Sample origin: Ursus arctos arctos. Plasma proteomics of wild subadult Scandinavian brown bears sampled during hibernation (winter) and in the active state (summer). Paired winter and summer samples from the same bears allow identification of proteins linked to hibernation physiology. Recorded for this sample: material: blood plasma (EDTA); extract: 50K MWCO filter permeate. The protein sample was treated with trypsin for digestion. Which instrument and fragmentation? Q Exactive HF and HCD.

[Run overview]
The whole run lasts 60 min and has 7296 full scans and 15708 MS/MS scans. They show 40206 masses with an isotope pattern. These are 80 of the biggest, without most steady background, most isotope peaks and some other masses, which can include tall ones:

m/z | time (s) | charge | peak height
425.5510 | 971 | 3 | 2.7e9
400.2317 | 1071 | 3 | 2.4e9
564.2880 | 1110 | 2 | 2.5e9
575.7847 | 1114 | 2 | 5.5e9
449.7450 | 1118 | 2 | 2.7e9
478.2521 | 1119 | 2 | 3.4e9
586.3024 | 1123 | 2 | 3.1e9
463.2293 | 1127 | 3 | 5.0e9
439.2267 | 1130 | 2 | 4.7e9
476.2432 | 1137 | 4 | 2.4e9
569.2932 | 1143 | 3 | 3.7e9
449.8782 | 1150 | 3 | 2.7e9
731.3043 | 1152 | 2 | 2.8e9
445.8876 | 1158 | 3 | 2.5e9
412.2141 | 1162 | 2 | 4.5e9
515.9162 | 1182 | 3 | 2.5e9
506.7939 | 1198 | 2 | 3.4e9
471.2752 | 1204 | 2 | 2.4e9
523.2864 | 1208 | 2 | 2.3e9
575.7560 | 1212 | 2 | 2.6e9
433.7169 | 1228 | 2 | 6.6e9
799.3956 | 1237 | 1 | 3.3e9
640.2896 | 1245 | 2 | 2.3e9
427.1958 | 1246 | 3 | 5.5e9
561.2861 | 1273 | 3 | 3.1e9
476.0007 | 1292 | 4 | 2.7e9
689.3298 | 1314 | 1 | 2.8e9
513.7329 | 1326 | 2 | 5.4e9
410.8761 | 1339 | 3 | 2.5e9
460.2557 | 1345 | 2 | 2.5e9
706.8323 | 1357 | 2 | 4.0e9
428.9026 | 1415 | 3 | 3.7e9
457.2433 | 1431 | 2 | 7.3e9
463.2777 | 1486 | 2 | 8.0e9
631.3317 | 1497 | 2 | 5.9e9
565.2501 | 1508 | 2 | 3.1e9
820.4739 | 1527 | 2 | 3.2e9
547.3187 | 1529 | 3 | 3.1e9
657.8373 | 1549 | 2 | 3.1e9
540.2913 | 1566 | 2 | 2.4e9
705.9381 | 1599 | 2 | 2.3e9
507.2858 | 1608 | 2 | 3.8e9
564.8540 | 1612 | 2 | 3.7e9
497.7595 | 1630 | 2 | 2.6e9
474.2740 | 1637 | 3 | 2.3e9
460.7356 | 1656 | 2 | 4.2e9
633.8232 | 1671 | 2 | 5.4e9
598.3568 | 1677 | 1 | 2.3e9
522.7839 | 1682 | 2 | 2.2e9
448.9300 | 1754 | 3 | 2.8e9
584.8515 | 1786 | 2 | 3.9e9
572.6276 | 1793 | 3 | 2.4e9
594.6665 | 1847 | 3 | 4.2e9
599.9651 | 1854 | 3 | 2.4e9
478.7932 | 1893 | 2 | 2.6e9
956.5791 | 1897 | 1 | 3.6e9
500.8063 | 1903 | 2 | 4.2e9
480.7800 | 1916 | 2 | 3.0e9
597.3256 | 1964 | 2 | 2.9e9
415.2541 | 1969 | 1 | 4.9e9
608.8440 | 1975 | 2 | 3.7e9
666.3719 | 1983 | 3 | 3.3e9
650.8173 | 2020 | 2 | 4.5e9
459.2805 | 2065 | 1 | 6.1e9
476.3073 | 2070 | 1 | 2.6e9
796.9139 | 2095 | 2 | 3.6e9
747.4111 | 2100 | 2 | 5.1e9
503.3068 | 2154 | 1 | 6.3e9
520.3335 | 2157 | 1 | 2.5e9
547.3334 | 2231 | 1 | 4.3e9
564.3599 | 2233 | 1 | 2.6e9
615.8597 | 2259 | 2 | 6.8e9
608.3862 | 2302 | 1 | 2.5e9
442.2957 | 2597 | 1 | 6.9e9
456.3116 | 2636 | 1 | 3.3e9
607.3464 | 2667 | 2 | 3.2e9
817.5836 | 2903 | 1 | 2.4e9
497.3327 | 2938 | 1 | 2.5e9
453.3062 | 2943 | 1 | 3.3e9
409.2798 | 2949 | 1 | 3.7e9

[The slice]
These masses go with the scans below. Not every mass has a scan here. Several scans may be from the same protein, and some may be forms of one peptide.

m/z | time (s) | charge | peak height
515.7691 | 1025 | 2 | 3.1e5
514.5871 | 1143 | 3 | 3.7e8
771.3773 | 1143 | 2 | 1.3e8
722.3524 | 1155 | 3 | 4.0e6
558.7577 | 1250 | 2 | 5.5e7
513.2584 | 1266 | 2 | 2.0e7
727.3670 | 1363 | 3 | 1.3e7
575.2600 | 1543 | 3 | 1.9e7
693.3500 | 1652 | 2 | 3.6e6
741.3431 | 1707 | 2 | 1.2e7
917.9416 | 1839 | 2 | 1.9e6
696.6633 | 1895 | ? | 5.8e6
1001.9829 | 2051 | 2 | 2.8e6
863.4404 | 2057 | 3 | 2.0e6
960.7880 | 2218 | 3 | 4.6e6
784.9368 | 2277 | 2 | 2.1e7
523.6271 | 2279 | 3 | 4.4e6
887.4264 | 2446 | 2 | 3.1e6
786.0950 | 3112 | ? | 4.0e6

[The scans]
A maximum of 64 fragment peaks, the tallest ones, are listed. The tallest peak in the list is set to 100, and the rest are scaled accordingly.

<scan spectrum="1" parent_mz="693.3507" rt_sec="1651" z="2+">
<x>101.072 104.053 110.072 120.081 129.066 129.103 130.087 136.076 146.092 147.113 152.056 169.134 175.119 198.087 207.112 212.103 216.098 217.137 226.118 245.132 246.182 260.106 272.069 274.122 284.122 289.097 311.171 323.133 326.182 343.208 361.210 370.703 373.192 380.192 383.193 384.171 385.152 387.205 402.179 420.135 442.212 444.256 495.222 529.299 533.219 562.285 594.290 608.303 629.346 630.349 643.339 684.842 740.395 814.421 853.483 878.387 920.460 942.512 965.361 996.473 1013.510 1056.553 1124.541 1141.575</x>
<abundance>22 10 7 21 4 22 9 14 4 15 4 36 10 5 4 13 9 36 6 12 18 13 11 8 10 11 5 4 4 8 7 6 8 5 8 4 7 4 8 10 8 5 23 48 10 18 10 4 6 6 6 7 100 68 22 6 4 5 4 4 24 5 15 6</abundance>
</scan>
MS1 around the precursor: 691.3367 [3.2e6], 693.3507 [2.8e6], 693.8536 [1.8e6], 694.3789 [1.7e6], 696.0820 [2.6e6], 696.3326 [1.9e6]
Peak annotations: 147.113 y1 | 246.182 y2 | 361.210 y3 | 529.299 y5 | 643.339 y6 | 740.395 y7 | 370.703 y7++ | 853.483 y8 | 1013.510 y9 | 1141.575 y10 | 245.132 b2 | 373.192 b3 | 533.219 b4 | 129.103 y1-H2O | 130.087 y1-NH3 | 996.473 y9-NH3 | 1124.541 y10-NH3 | 562.285 y10-H2O++ | 217.137 a2 | 684.842 parent-NH3++ | 212.103 internal-PN | 260.106 internal-MQ | 274.122 internal-C[Carbamidomethyl]L | 284.122 internal-PAD | 289.097 internal-QC[Carbamidomethyl] | 380.192 internal-PNPA | 383.193 internal-PADV | 402.179 internal-QC[Carbamidomethyl]L | 420.135 internal-MQC[Carbamidomethyl] | 495.222 internal-PNPAD | 594.290 internal-PNPADV | 101.072 immonium Q | 104.053 immonium M
Sequences that fit:
1. IMQC[Carbamidomethyl]LPNPADVK: very high, 99%

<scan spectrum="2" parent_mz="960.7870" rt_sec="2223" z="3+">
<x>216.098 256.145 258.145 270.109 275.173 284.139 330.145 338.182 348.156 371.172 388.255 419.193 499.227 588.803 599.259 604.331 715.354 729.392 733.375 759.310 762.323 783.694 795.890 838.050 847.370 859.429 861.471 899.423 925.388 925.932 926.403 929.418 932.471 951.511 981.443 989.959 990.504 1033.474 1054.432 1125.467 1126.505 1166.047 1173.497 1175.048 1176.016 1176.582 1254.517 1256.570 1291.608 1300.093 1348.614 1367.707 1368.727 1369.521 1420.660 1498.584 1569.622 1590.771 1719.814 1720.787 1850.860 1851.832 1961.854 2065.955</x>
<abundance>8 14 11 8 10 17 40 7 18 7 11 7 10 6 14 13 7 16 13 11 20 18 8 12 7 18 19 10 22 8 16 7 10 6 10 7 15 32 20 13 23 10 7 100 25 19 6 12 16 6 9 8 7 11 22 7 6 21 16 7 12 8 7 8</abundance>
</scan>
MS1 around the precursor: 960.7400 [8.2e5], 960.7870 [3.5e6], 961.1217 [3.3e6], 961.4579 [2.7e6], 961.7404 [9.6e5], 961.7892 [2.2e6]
Peak annotations: 275.173 y2 | 388.255 y3 | 604.331 y5 | 733.375 y6 | 861.471 y7 | 990.504 y8 | 1176.582 y9 | 588.803 y9++ | 1291.608 y10 | 1420.660 y11 | 1590.771 y13 | 795.890 y13++ | 1719.814 y14 | 1850.860 y15 | 925.932 y15++ | 989.959 y16++ | 2065.955 y17 | 1033.474 y17++ | 1126.505 y18++ | 1175.048 y19++ | 1256.570 y20++ | 1300.093 y21++ | 1348.614 y22++ | 258.145 y2-NH3 | 715.354 y6-H2O | 981.443 y16-NH3++ | 1166.047 y19-H2O++ | 216.098 internal-SQ | 256.145 internal-PW-CO | 284.139 internal-PW | 330.145 internal-PSY-H2O | 348.156 internal-PSY | 371.172 internal-PWS | 759.310 internal-PWSQME
Sequences that fit:
1. AIPSYPWSQMEGIEDWEKESELQK: very high, 99%

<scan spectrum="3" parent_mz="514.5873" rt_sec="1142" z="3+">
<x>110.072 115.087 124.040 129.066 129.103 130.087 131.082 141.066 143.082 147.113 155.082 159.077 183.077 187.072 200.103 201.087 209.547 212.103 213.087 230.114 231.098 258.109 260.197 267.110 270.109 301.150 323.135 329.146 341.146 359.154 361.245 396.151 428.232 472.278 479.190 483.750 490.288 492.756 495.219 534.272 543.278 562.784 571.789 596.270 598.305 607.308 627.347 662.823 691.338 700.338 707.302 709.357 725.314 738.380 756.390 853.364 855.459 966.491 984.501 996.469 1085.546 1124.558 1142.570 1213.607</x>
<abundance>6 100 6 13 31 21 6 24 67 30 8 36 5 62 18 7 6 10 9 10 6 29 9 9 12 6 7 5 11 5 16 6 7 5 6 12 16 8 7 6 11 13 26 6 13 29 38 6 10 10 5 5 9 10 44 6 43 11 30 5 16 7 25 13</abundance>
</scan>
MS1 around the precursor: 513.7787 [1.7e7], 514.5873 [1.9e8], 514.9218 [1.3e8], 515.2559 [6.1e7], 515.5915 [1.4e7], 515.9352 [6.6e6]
Peak annotations: 147.113 y1 | 260.197 y2 | 361.245 y3 | 490.288 y4 | 627.347 y5 | 756.390 y6 | 855.459 y7 | 428.232 y7++ | 984.501 y8 | 492.756 y8++ | 1085.546 y9 | 543.278 y9++ | 1142.570 y10 | 571.789 y10++ | 1213.607 y11 | 607.308 y11++ | 700.338 y13++ | 143.082 b2 | 200.103 b3 | 329.146 b4 | 129.103 y1-H2O | 130.087 y1-NH3 | 472.278 y4-H2O | 738.380 y6-H2O | 966.491 y8-H2O | 483.750 y8-H2O++ | 534.272 y9-H2O++ | 1124.558 y10-H2O | 562.784 y10-H2O++ | 598.305 y11-H2O++ | 662.823 y12-H2O++ | 691.338 y13-H2O++ | 115.087 a2 | 301.150 a4 | 129.066 internal-AG | 131.082 internal-GT-CO | 141.066 internal-GT-H2O | 159.077 internal-GT | 183.077 internal-EA-H2O | 187.072 internal-GE | 201.087 internal-EA | 212.103 internal-AGT-H2O | 213.087 internal-TE-H2O | 230.114 internal-AGT | 231.098 internal-TE | 258.109 internal-AGE | 267.110 internal-EH | 359.154 internal-EAGT | 396.151 internal-EHE | 495.219 internal-EVEH | 110.072 immonium H
Sequences that fit:
1. AAGEAGTEVEHETLK: very high, 99%

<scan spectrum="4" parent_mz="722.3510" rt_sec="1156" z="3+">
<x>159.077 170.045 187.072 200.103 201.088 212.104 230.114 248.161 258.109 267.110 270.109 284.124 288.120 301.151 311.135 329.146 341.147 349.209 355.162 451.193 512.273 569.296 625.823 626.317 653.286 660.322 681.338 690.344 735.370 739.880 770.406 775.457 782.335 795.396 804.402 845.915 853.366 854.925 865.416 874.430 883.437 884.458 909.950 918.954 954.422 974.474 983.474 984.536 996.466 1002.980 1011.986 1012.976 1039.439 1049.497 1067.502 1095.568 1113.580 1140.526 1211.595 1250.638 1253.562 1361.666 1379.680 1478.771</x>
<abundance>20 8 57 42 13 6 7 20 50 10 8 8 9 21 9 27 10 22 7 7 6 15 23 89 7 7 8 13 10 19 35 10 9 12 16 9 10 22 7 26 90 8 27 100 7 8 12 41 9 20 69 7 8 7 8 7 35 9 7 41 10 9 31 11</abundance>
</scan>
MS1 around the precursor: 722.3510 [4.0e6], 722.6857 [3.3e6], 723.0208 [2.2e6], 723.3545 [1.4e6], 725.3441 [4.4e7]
Peak annotations: no assignments
Sequences that fit: unidentified

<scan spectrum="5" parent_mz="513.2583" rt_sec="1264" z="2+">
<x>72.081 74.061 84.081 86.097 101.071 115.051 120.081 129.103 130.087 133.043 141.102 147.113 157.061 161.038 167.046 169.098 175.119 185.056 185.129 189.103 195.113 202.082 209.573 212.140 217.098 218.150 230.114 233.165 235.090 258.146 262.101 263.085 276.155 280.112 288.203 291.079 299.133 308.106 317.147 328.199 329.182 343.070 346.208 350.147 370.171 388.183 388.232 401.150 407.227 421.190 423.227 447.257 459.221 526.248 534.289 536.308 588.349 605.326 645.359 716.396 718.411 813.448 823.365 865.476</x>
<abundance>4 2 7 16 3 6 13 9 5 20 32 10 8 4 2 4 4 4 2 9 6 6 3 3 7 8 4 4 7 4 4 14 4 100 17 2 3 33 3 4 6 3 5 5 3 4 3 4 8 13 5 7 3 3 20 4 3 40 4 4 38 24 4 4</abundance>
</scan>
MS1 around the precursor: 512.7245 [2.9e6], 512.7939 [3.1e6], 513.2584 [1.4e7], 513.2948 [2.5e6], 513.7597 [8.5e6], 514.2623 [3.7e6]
Peak annotations: 147.113 y1 | 218.150 y2 | 346.208 y3 | 447.257 y4 | 534.289 y5 | 605.326 y6 | 718.411 y7 | 865.476 y8 | 308.106 b2 | 421.190 b3 | 129.103 y1-H2O | 130.087 y1-NH3 | 328.199 y3-H2O | 329.182 y3-NH3 | 133.043 a1 | 280.112 a2 | 185.129 internal-LA | 230.114 internal-TQ | 299.133 internal-STQ-H2O | 317.147 internal-STQ | 388.183 internal-ASTQ | 74.061 immonium T | 84.081 immonium K-NH3 | 86.097 immonium L/I | 101.071 immonium Q | 120.081 immonium F
Sequences that fit:
1. C[Carbamidomethyl]FLASTQAK: very high, 99%

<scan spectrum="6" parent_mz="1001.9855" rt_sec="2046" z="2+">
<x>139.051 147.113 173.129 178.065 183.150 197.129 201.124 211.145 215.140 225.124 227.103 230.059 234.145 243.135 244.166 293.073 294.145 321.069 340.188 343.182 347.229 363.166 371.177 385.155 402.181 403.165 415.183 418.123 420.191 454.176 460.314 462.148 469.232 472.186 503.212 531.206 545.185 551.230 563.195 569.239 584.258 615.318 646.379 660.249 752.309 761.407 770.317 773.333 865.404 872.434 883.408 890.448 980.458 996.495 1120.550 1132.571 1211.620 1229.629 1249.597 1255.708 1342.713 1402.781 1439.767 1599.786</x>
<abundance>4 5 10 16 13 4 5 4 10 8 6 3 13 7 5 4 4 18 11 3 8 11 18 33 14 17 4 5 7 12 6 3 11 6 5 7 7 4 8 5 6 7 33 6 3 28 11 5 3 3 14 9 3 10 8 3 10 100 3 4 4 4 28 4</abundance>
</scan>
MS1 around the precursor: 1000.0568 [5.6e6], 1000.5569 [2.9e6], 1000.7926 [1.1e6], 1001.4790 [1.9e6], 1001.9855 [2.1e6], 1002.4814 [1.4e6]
Peak annotations: 147.113 y1 | 234.145 y2 | 347.229 y3 | 460.314 y4 | 646.379 y6 | 761.407 y7 | 890.448 y8 | 1132.571 y10 | 1229.629 y11 | 615.318 y11++ | 1342.713 y12 | 1439.767 y13 | 1599.786 y14 | 243.135 b2 | 403.165 b3 | 563.195 b4 | 660.249 b5 | 773.333 b6 | 872.434 y8-H2O | 1211.620 y11-H2O | 225.124 b2-H2O | 385.155 b3-H2O | 545.185 b4-H2O | 215.140 a2 | 173.129 internal-IS-CO | 183.150 internal-PI-CO | 201.124 internal-IS | 211.145 internal-PI | 227.103 internal-PE | 293.073 internal-C[Carbamidomethyl]C[Carbamidomethyl]-CO | 321.069 internal-C[Carbamidomethyl]C[Carbamidomethyl] | 340.188 internal-IPE | 371.177 internal-C[Carbamidomethyl]PI | 415.183 internal-LEN[Deamidated]G | 418.123 internal-C[Carbamidomethyl]C[Carbamidomethyl]P | 469.232 internal-PELE | 531.206 internal-LC[Carbamidomethyl]C[Carbamidomethyl]P | 584.258 internal-PELEN[Deamidated]
Sequences that fit:
1. ELC[Carbamidomethyl]C[Carbamidomethyl]PIPELEN[Deamidated]GEIISK via the M+1 peak: high, 90%

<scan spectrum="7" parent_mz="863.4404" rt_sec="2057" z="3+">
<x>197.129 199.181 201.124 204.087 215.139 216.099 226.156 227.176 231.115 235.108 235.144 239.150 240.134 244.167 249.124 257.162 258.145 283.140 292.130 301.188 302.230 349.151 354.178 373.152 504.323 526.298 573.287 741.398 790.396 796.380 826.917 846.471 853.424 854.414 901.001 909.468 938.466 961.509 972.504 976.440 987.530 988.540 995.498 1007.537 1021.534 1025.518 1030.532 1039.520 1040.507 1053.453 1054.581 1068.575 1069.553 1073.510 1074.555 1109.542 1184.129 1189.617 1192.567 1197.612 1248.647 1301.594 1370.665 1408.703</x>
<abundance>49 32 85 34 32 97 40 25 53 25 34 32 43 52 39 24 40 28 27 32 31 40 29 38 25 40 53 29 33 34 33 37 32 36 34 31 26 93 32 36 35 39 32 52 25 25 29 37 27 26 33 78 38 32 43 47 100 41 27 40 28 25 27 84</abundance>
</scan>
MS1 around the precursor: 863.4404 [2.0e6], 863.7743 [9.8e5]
Peak annotations: no assignments
Sequences that fit: no reliable match

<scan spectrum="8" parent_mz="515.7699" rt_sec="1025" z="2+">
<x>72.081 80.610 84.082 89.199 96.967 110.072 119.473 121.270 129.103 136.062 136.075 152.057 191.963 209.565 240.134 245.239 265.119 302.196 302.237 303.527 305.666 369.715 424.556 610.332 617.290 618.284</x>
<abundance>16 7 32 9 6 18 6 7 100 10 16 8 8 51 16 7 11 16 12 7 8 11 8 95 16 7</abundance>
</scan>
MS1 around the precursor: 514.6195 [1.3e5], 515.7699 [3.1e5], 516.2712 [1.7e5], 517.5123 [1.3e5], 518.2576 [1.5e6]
Peak annotations: no assignments
Sequences that fit: not identified

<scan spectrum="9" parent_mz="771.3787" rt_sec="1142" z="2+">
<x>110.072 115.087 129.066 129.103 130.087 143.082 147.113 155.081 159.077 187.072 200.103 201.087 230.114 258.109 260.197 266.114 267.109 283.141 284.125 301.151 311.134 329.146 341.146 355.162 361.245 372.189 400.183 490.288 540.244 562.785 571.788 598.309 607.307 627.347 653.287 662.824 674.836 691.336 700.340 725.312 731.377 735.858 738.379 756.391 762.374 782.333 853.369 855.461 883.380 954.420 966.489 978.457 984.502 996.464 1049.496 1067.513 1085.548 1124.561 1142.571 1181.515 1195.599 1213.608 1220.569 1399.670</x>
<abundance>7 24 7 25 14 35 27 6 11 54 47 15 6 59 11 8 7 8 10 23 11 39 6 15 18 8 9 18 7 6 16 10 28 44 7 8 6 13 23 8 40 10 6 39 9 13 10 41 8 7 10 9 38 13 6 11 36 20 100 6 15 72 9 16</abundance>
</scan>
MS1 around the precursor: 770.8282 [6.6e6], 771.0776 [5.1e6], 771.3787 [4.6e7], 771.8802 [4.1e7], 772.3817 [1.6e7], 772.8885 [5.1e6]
The same neutral mass as scan 3, at another charge and at about the same time. Shared peaks include that scan's y7, y8, y9, y10, y10++, y11, y11++ and y13++.
Peak annotations: 147.113 y1 | 260.197 y2 | 361.245 y3 | 490.288 y4 | 627.347 y5 | 756.391 y6 | 855.461 y7 | 984.502 y8 | 1085.548 y9 | 1142.571 y10 | 571.788 y10++ | 1213.608 y11 | 607.307 y11++ | 1399.670 y13 | 700.340 y13++ | 735.858 y14++ | 143.082 b2 | 200.103 b3 | 329.146 b4 | 400.183 b5 | 1181.515 b12 | 129.103 y1-H2O | 130.087 y1-NH3 | 738.379 y6-H2O | 966.489 y8-H2O | 1124.561 y10-H2O | 562.785 y10-H2O++ | 1195.599 y11-H2O | 662.824 y12-H2O++ | 691.336 y13-H2O++ | 311.134 b4-H2O | 540.244 b7-H2O | 115.087 a2 | 301.151 a4 | 372.189 a5 | 762.374 parent-H2O++ | 129.066 internal-AG | 159.077 internal-GT | 187.072 internal-GE | 201.087 internal-EA | 230.114 internal-AGT | 258.109 internal-AGE | 267.109 internal-EH | 110.072 immonium H
Sequences that fit:
1. AAGEAGTEVEHETLK: very high, 99%

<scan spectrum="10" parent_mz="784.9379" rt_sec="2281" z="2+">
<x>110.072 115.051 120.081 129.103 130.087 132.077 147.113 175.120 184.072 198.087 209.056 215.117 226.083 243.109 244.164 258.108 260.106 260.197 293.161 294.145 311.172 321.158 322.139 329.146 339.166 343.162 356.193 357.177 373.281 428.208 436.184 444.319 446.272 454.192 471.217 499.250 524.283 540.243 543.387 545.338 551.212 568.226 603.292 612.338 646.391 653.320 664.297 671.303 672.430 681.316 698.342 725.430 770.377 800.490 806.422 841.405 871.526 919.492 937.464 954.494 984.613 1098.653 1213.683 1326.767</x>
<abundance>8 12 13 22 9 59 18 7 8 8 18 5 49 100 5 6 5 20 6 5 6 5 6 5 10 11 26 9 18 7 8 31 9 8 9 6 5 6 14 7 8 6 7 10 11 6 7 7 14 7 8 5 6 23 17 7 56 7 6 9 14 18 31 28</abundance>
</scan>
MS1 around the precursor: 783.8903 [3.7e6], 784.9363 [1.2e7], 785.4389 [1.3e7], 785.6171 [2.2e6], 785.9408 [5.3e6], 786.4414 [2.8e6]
Peak annotations: 147.113 y1 | 260.197 y2 | 373.281 y3 | 444.319 y4 | 543.387 y5 | 672.430 y6 | 800.490 y7 | 871.526 y8 | 984.613 y9 | 1098.653 y10 | 1213.683 y11 | 1326.767 y12 | 243.109 b2 | 356.193 b3 | 471.217 b4 | 698.342 b6 | 129.103 y1-H2O | 130.087 y1-NH3 | 226.083 b2-NH3 | 339.166 b3-NH3 | 454.192 b4-NH3 | 681.316 b6-NH3 | 215.117 a2 | 258.108 internal-QE | 329.146 internal-AQE | 343.162 internal-LDN | 357.177 internal-QLD
Sequences that fit:
1. NQLDNLAQEVALLK: very high, 99%

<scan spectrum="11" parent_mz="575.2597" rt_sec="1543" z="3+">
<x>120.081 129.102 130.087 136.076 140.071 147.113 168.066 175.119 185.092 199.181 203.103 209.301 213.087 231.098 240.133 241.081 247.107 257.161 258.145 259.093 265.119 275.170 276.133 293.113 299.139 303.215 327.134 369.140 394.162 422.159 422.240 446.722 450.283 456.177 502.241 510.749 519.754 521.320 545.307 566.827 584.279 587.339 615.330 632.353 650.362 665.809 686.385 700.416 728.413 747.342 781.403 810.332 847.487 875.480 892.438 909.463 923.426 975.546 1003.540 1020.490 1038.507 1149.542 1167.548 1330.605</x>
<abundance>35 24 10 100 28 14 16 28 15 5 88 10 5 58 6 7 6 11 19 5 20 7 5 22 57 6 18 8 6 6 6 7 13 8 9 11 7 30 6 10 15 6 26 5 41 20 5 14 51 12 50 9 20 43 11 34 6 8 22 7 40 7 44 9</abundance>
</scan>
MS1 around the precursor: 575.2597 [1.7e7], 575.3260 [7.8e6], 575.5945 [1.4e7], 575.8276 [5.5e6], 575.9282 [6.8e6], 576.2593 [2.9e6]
Peak annotations: 175.119 y1 | 303.215 y2 | 450.283 y3 | 521.320 y4 | 650.362 y5 | 781.403 y6 | 909.463 y7 | 1038.507 y8 | 519.754 y8++ | 1167.548 y9 | 584.279 y9++ | 1330.605 y10 | 665.809 y10++ | 747.342 y11++ | 231.098 b2 | 394.162 b3 | 632.353 y5-H2O | 892.438 y7-NH3 | 446.722 y7-NH3++ | 1020.490 y8-H2O | 510.749 y8-H2O++ | 1149.542 y9-H2O | 213.087 b2-H2O | 203.103 a2 | 241.081 internal-EE-H2O | 259.093 internal-EE | 265.119 internal-EY-CO | 293.113 internal-EY | 299.139 internal-YY-CO | 327.134 internal-YY | 422.159 internal-YEE | 456.177 internal-EYY | 120.081 immonium F | 136.076 immonium Y
Sequences that fit:
1. TEYYEEQMEAFKR: very high, 99%

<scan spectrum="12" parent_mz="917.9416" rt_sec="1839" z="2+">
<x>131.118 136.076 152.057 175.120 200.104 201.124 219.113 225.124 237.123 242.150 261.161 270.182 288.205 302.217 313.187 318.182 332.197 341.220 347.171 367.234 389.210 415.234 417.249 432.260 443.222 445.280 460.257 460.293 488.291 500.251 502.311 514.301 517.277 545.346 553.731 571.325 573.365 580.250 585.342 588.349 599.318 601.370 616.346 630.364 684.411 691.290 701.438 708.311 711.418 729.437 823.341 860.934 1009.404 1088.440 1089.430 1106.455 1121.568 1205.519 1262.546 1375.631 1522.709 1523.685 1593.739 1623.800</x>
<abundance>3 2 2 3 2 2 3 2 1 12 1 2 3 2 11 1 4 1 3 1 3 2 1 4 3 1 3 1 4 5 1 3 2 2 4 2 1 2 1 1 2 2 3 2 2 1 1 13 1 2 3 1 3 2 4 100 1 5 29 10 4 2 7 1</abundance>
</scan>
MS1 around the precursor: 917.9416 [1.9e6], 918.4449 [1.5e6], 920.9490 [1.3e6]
Peak annotations: 175.120 y1 | 580.250 y5 | 708.311 y6 | 823.341 y7 | 1009.404 y9 | 1106.455 y10 | 553.731 y10++ | 1205.519 y11 | 1262.546 y12 | 1375.631 y13 | 1522.709 y14 | 1593.739 y15 | 242.150 b2 | 313.187 b3 | 460.257 b4 | 630.364 b6 | 729.437 b7 | 691.290 y6-NH3 | 1088.440 y10-H2O | 1089.430 y10-NH3 | 225.124 b2-NH3 | 711.418 b7-H2O | 432.260 a4 | 701.438 a7 | 200.104 internal-QA | 219.113 internal-AF | 261.161 internal-FL | 270.182 internal-LGV | 318.182 internal-FLG | 332.197 internal-AFL | 347.171 internal-QAF | 367.234 internal-LGVP | 417.249 internal-FLGV
Sequences that fit:
1. LQAFLGVPGEDQGC[Carbamidomethyl]TSR: very high, 99%

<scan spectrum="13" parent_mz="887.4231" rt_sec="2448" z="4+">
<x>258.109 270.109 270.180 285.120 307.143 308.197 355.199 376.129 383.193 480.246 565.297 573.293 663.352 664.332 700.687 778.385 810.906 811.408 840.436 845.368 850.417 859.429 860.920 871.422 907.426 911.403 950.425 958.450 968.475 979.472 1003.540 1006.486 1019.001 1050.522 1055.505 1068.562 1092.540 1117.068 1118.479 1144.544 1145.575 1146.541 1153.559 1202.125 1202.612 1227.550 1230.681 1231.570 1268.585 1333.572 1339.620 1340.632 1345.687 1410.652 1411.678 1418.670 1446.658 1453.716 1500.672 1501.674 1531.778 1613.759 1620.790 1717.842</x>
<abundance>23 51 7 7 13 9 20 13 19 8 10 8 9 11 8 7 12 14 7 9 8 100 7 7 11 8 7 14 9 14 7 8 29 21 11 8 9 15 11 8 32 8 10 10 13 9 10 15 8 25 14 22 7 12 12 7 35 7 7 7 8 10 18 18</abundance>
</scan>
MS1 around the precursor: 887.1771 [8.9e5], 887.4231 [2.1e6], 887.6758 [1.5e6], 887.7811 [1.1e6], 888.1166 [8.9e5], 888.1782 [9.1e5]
Peak annotations: no assignments
Sequences that fit: no reliable match

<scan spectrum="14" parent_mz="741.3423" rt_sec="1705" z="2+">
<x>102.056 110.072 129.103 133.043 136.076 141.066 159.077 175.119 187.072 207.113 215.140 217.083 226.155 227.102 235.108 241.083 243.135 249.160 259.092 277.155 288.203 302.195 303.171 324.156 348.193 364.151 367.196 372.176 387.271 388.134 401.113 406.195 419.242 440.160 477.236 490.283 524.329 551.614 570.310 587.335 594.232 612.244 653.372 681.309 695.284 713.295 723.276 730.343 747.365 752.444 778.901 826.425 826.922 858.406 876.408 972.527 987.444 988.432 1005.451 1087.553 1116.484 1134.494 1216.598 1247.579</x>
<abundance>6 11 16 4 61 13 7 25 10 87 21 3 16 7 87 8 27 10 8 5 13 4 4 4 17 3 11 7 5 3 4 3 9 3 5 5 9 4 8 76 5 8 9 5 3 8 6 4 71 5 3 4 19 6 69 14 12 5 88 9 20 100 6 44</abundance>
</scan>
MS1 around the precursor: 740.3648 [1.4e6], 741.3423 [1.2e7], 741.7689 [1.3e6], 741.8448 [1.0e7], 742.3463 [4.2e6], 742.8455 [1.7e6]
Peak annotations: 175.119 y1 | 288.203 y2 | 419.242 y3 | 490.283 y4 | 587.335 y5 | 747.365 y6 | 876.408 y7 | 1005.451 y8 | 1134.494 y9 | 1247.579 y10 | 235.108 b2 | 348.193 b3 | 477.236 b4 | 570.310 y5-NH3 | 730.343 y6-NH3 | 858.406 y7-H2O | 987.444 y8-H2O | 988.432 y8-NH3 | 1116.484 y9-H2O | 207.113 a2 | 215.140 internal-LE-CO | 241.083 internal-EE-H2O | 243.135 internal-LE | 249.160 internal-YL-CO | 259.092 internal-EE | 277.155 internal-YL | 372.176 internal-LEE | 388.134 internal-EEE | 102.056 immonium E | 133.043 immonium C(cam) | 136.076 immonium Y
Sequences that fit:
1. AYLEEEC[Carbamidomethyl]PAMLR: very high, 99%

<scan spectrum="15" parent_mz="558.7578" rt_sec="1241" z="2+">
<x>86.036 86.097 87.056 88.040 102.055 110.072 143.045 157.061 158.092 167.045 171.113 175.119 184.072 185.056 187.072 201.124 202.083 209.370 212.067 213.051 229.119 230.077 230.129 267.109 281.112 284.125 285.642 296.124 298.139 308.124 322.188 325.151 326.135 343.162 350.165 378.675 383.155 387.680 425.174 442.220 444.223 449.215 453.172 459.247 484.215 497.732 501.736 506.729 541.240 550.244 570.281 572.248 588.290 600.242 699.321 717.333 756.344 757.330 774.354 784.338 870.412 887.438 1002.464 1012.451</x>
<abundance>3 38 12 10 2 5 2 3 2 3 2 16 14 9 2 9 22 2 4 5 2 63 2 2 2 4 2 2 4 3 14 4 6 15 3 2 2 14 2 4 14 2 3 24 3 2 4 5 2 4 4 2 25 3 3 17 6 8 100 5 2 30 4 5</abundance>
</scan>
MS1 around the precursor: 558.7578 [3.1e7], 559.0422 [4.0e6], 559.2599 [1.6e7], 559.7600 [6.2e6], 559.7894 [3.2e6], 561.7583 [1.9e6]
Peak annotations: 175.119 y1 | 774.354 y6 | 387.680 y6++ | 887.438 y7 | 444.223 y7++ | 1002.464 y8 | 501.736 y8++ | 230.077 b2 | 343.162 b3 | 158.092 y1-NH3 | 757.330 y6-NH3 | 870.412 y7-NH3 | 212.067 b2-H2O | 213.051 b2-NH3 | 325.151 b3-H2O | 326.135 b3-NH3 | 87.056 a1 | 202.083 a2 | 550.244 parent-NH3++ | 201.124 internal-DL-CO | 229.119 internal-DL | 86.097 immonium L/I | 88.040 immonium D | 110.072 immonium H
Sequences that fit:
1. NDLHHGMHR: low, 40%
2. other: low, 60%

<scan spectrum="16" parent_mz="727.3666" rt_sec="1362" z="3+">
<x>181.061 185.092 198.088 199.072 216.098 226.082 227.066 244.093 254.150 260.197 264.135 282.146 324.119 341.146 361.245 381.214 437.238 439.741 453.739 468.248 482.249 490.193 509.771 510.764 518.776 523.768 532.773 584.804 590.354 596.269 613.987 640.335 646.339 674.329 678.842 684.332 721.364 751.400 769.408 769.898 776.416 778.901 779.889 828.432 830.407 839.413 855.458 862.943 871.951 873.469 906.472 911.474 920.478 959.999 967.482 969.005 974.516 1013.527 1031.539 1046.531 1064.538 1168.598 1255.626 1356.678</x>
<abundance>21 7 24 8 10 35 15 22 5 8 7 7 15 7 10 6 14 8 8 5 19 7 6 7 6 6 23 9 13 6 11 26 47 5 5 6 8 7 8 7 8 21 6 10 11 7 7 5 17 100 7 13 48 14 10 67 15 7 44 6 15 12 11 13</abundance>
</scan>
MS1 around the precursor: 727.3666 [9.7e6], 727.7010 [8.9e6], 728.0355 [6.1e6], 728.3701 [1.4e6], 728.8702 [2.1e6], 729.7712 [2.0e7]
Peak annotations: 260.197 y2 | 361.245 y3 | 590.354 y5 | 776.416 y7 | 873.469 y8 | 437.238 y8++ | 974.516 y9 | 1031.539 y10 | 1168.598 y11 | 584.804 y11++ | 1255.626 y12 | 1356.678 y13 | 678.842 y13++ | 778.901 y15++ | 828.432 y16++ | 871.951 y17++ | 920.478 y18++ | 613.987 y18+++ | 969.005 y19++ | 646.339 y19+++ | 244.093 b2 | 341.146 b3 | 855.458 y8-H2O | 1013.527 y10-H2O | 769.898 y15-H2O++ | 862.943 y17-H2O++ | 911.474 y18-H2O++ | 959.999 y19-H2O++ | 226.082 b2-H2O | 227.066 b2-NH3 | 324.119 b3-NH3 | 216.098 a2 | 721.364 parent-H2O+++ | 185.092 internal-PS | 264.135 internal-PPS-H2O | 282.146 internal-PPS | 381.214 internal-PPSV | 468.248 internal-PPSVS
Sequences that fit:
1. QDPPSVSITSHGTPGETQTLK: very high, 99%

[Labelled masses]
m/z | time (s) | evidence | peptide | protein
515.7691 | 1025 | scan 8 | unknown | -
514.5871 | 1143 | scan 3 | AAGEAGTEVEHETLK | Fibrinogen alpha chain (A0A452RFM8)
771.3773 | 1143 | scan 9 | AAGEAGTEVEHETLK | Fibrinogen alpha chain (A0A452RFM8)
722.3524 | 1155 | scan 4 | unknown | -
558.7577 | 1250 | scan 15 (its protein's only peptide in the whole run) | NDLHHGMHR (only a guess) | STAB2, if the peptide is right (rests on one peptide)
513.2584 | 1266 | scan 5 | C[Carbamidomethyl]FLASTQAK | CLEC3B
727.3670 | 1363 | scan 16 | QDPPSVSITSHGTPGETQTLK | AZGP1
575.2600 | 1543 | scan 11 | TEYYEEQMEAFKR | Complement component C9 (A0A384C7Q7)
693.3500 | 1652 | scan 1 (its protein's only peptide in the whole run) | IMQC[Carbamidomethyl]LPNPADVK | Complement component 4 binding protein alpha (A0A452S6A7) (rests on one peptide)
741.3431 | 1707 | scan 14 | AYLEEEC[Carbamidomethyl]PAMLR | AZGP1
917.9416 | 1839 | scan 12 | LQAFLGVPGEDQGC[Carbamidomethyl]TSR | AGT
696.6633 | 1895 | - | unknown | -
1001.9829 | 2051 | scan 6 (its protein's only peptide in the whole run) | ELC[Carbamidomethyl]C[Carbamidomethyl]PIPELEN[Deamidated]GEIISK via the M+1 peak | Complement component 4 binding protein alpha (A0A452S6A7) (rests on one peptide)
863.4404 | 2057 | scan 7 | unknown | -
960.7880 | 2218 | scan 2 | AIPSYPWSQMEGIEDWEKESELQK | AZGP1
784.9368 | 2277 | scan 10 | NQLDNLAQEVALLK | CLEC3B
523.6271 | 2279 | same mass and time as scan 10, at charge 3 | NQLDNLAQEVALLK | CLEC3B
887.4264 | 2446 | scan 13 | unknown | -
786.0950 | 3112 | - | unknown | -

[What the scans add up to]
- Scans 1 and 6: 2 peptides of Complement component 4 binding protein alpha (A0A452S6A7, Ursus americanus). These scans cover residues 370-386 and 563-574 of its 605 residues.
- Scans 2, 14 and 16: 3 peptides of Alpha-2-glycoprotein 1, zinc-binding (AZGP1, A0A452QYK8, Ursus americanus). These scans cover residues 68-91, 180-191 and 204-224 of its 311 residues.
- Scans 5 and 10: 2 peptides of Tetranectin (CLEC3B, A0A384D5Y5, Ursus maritimus). These scans cover residues 49-62 and 81-89 of its 202 residues.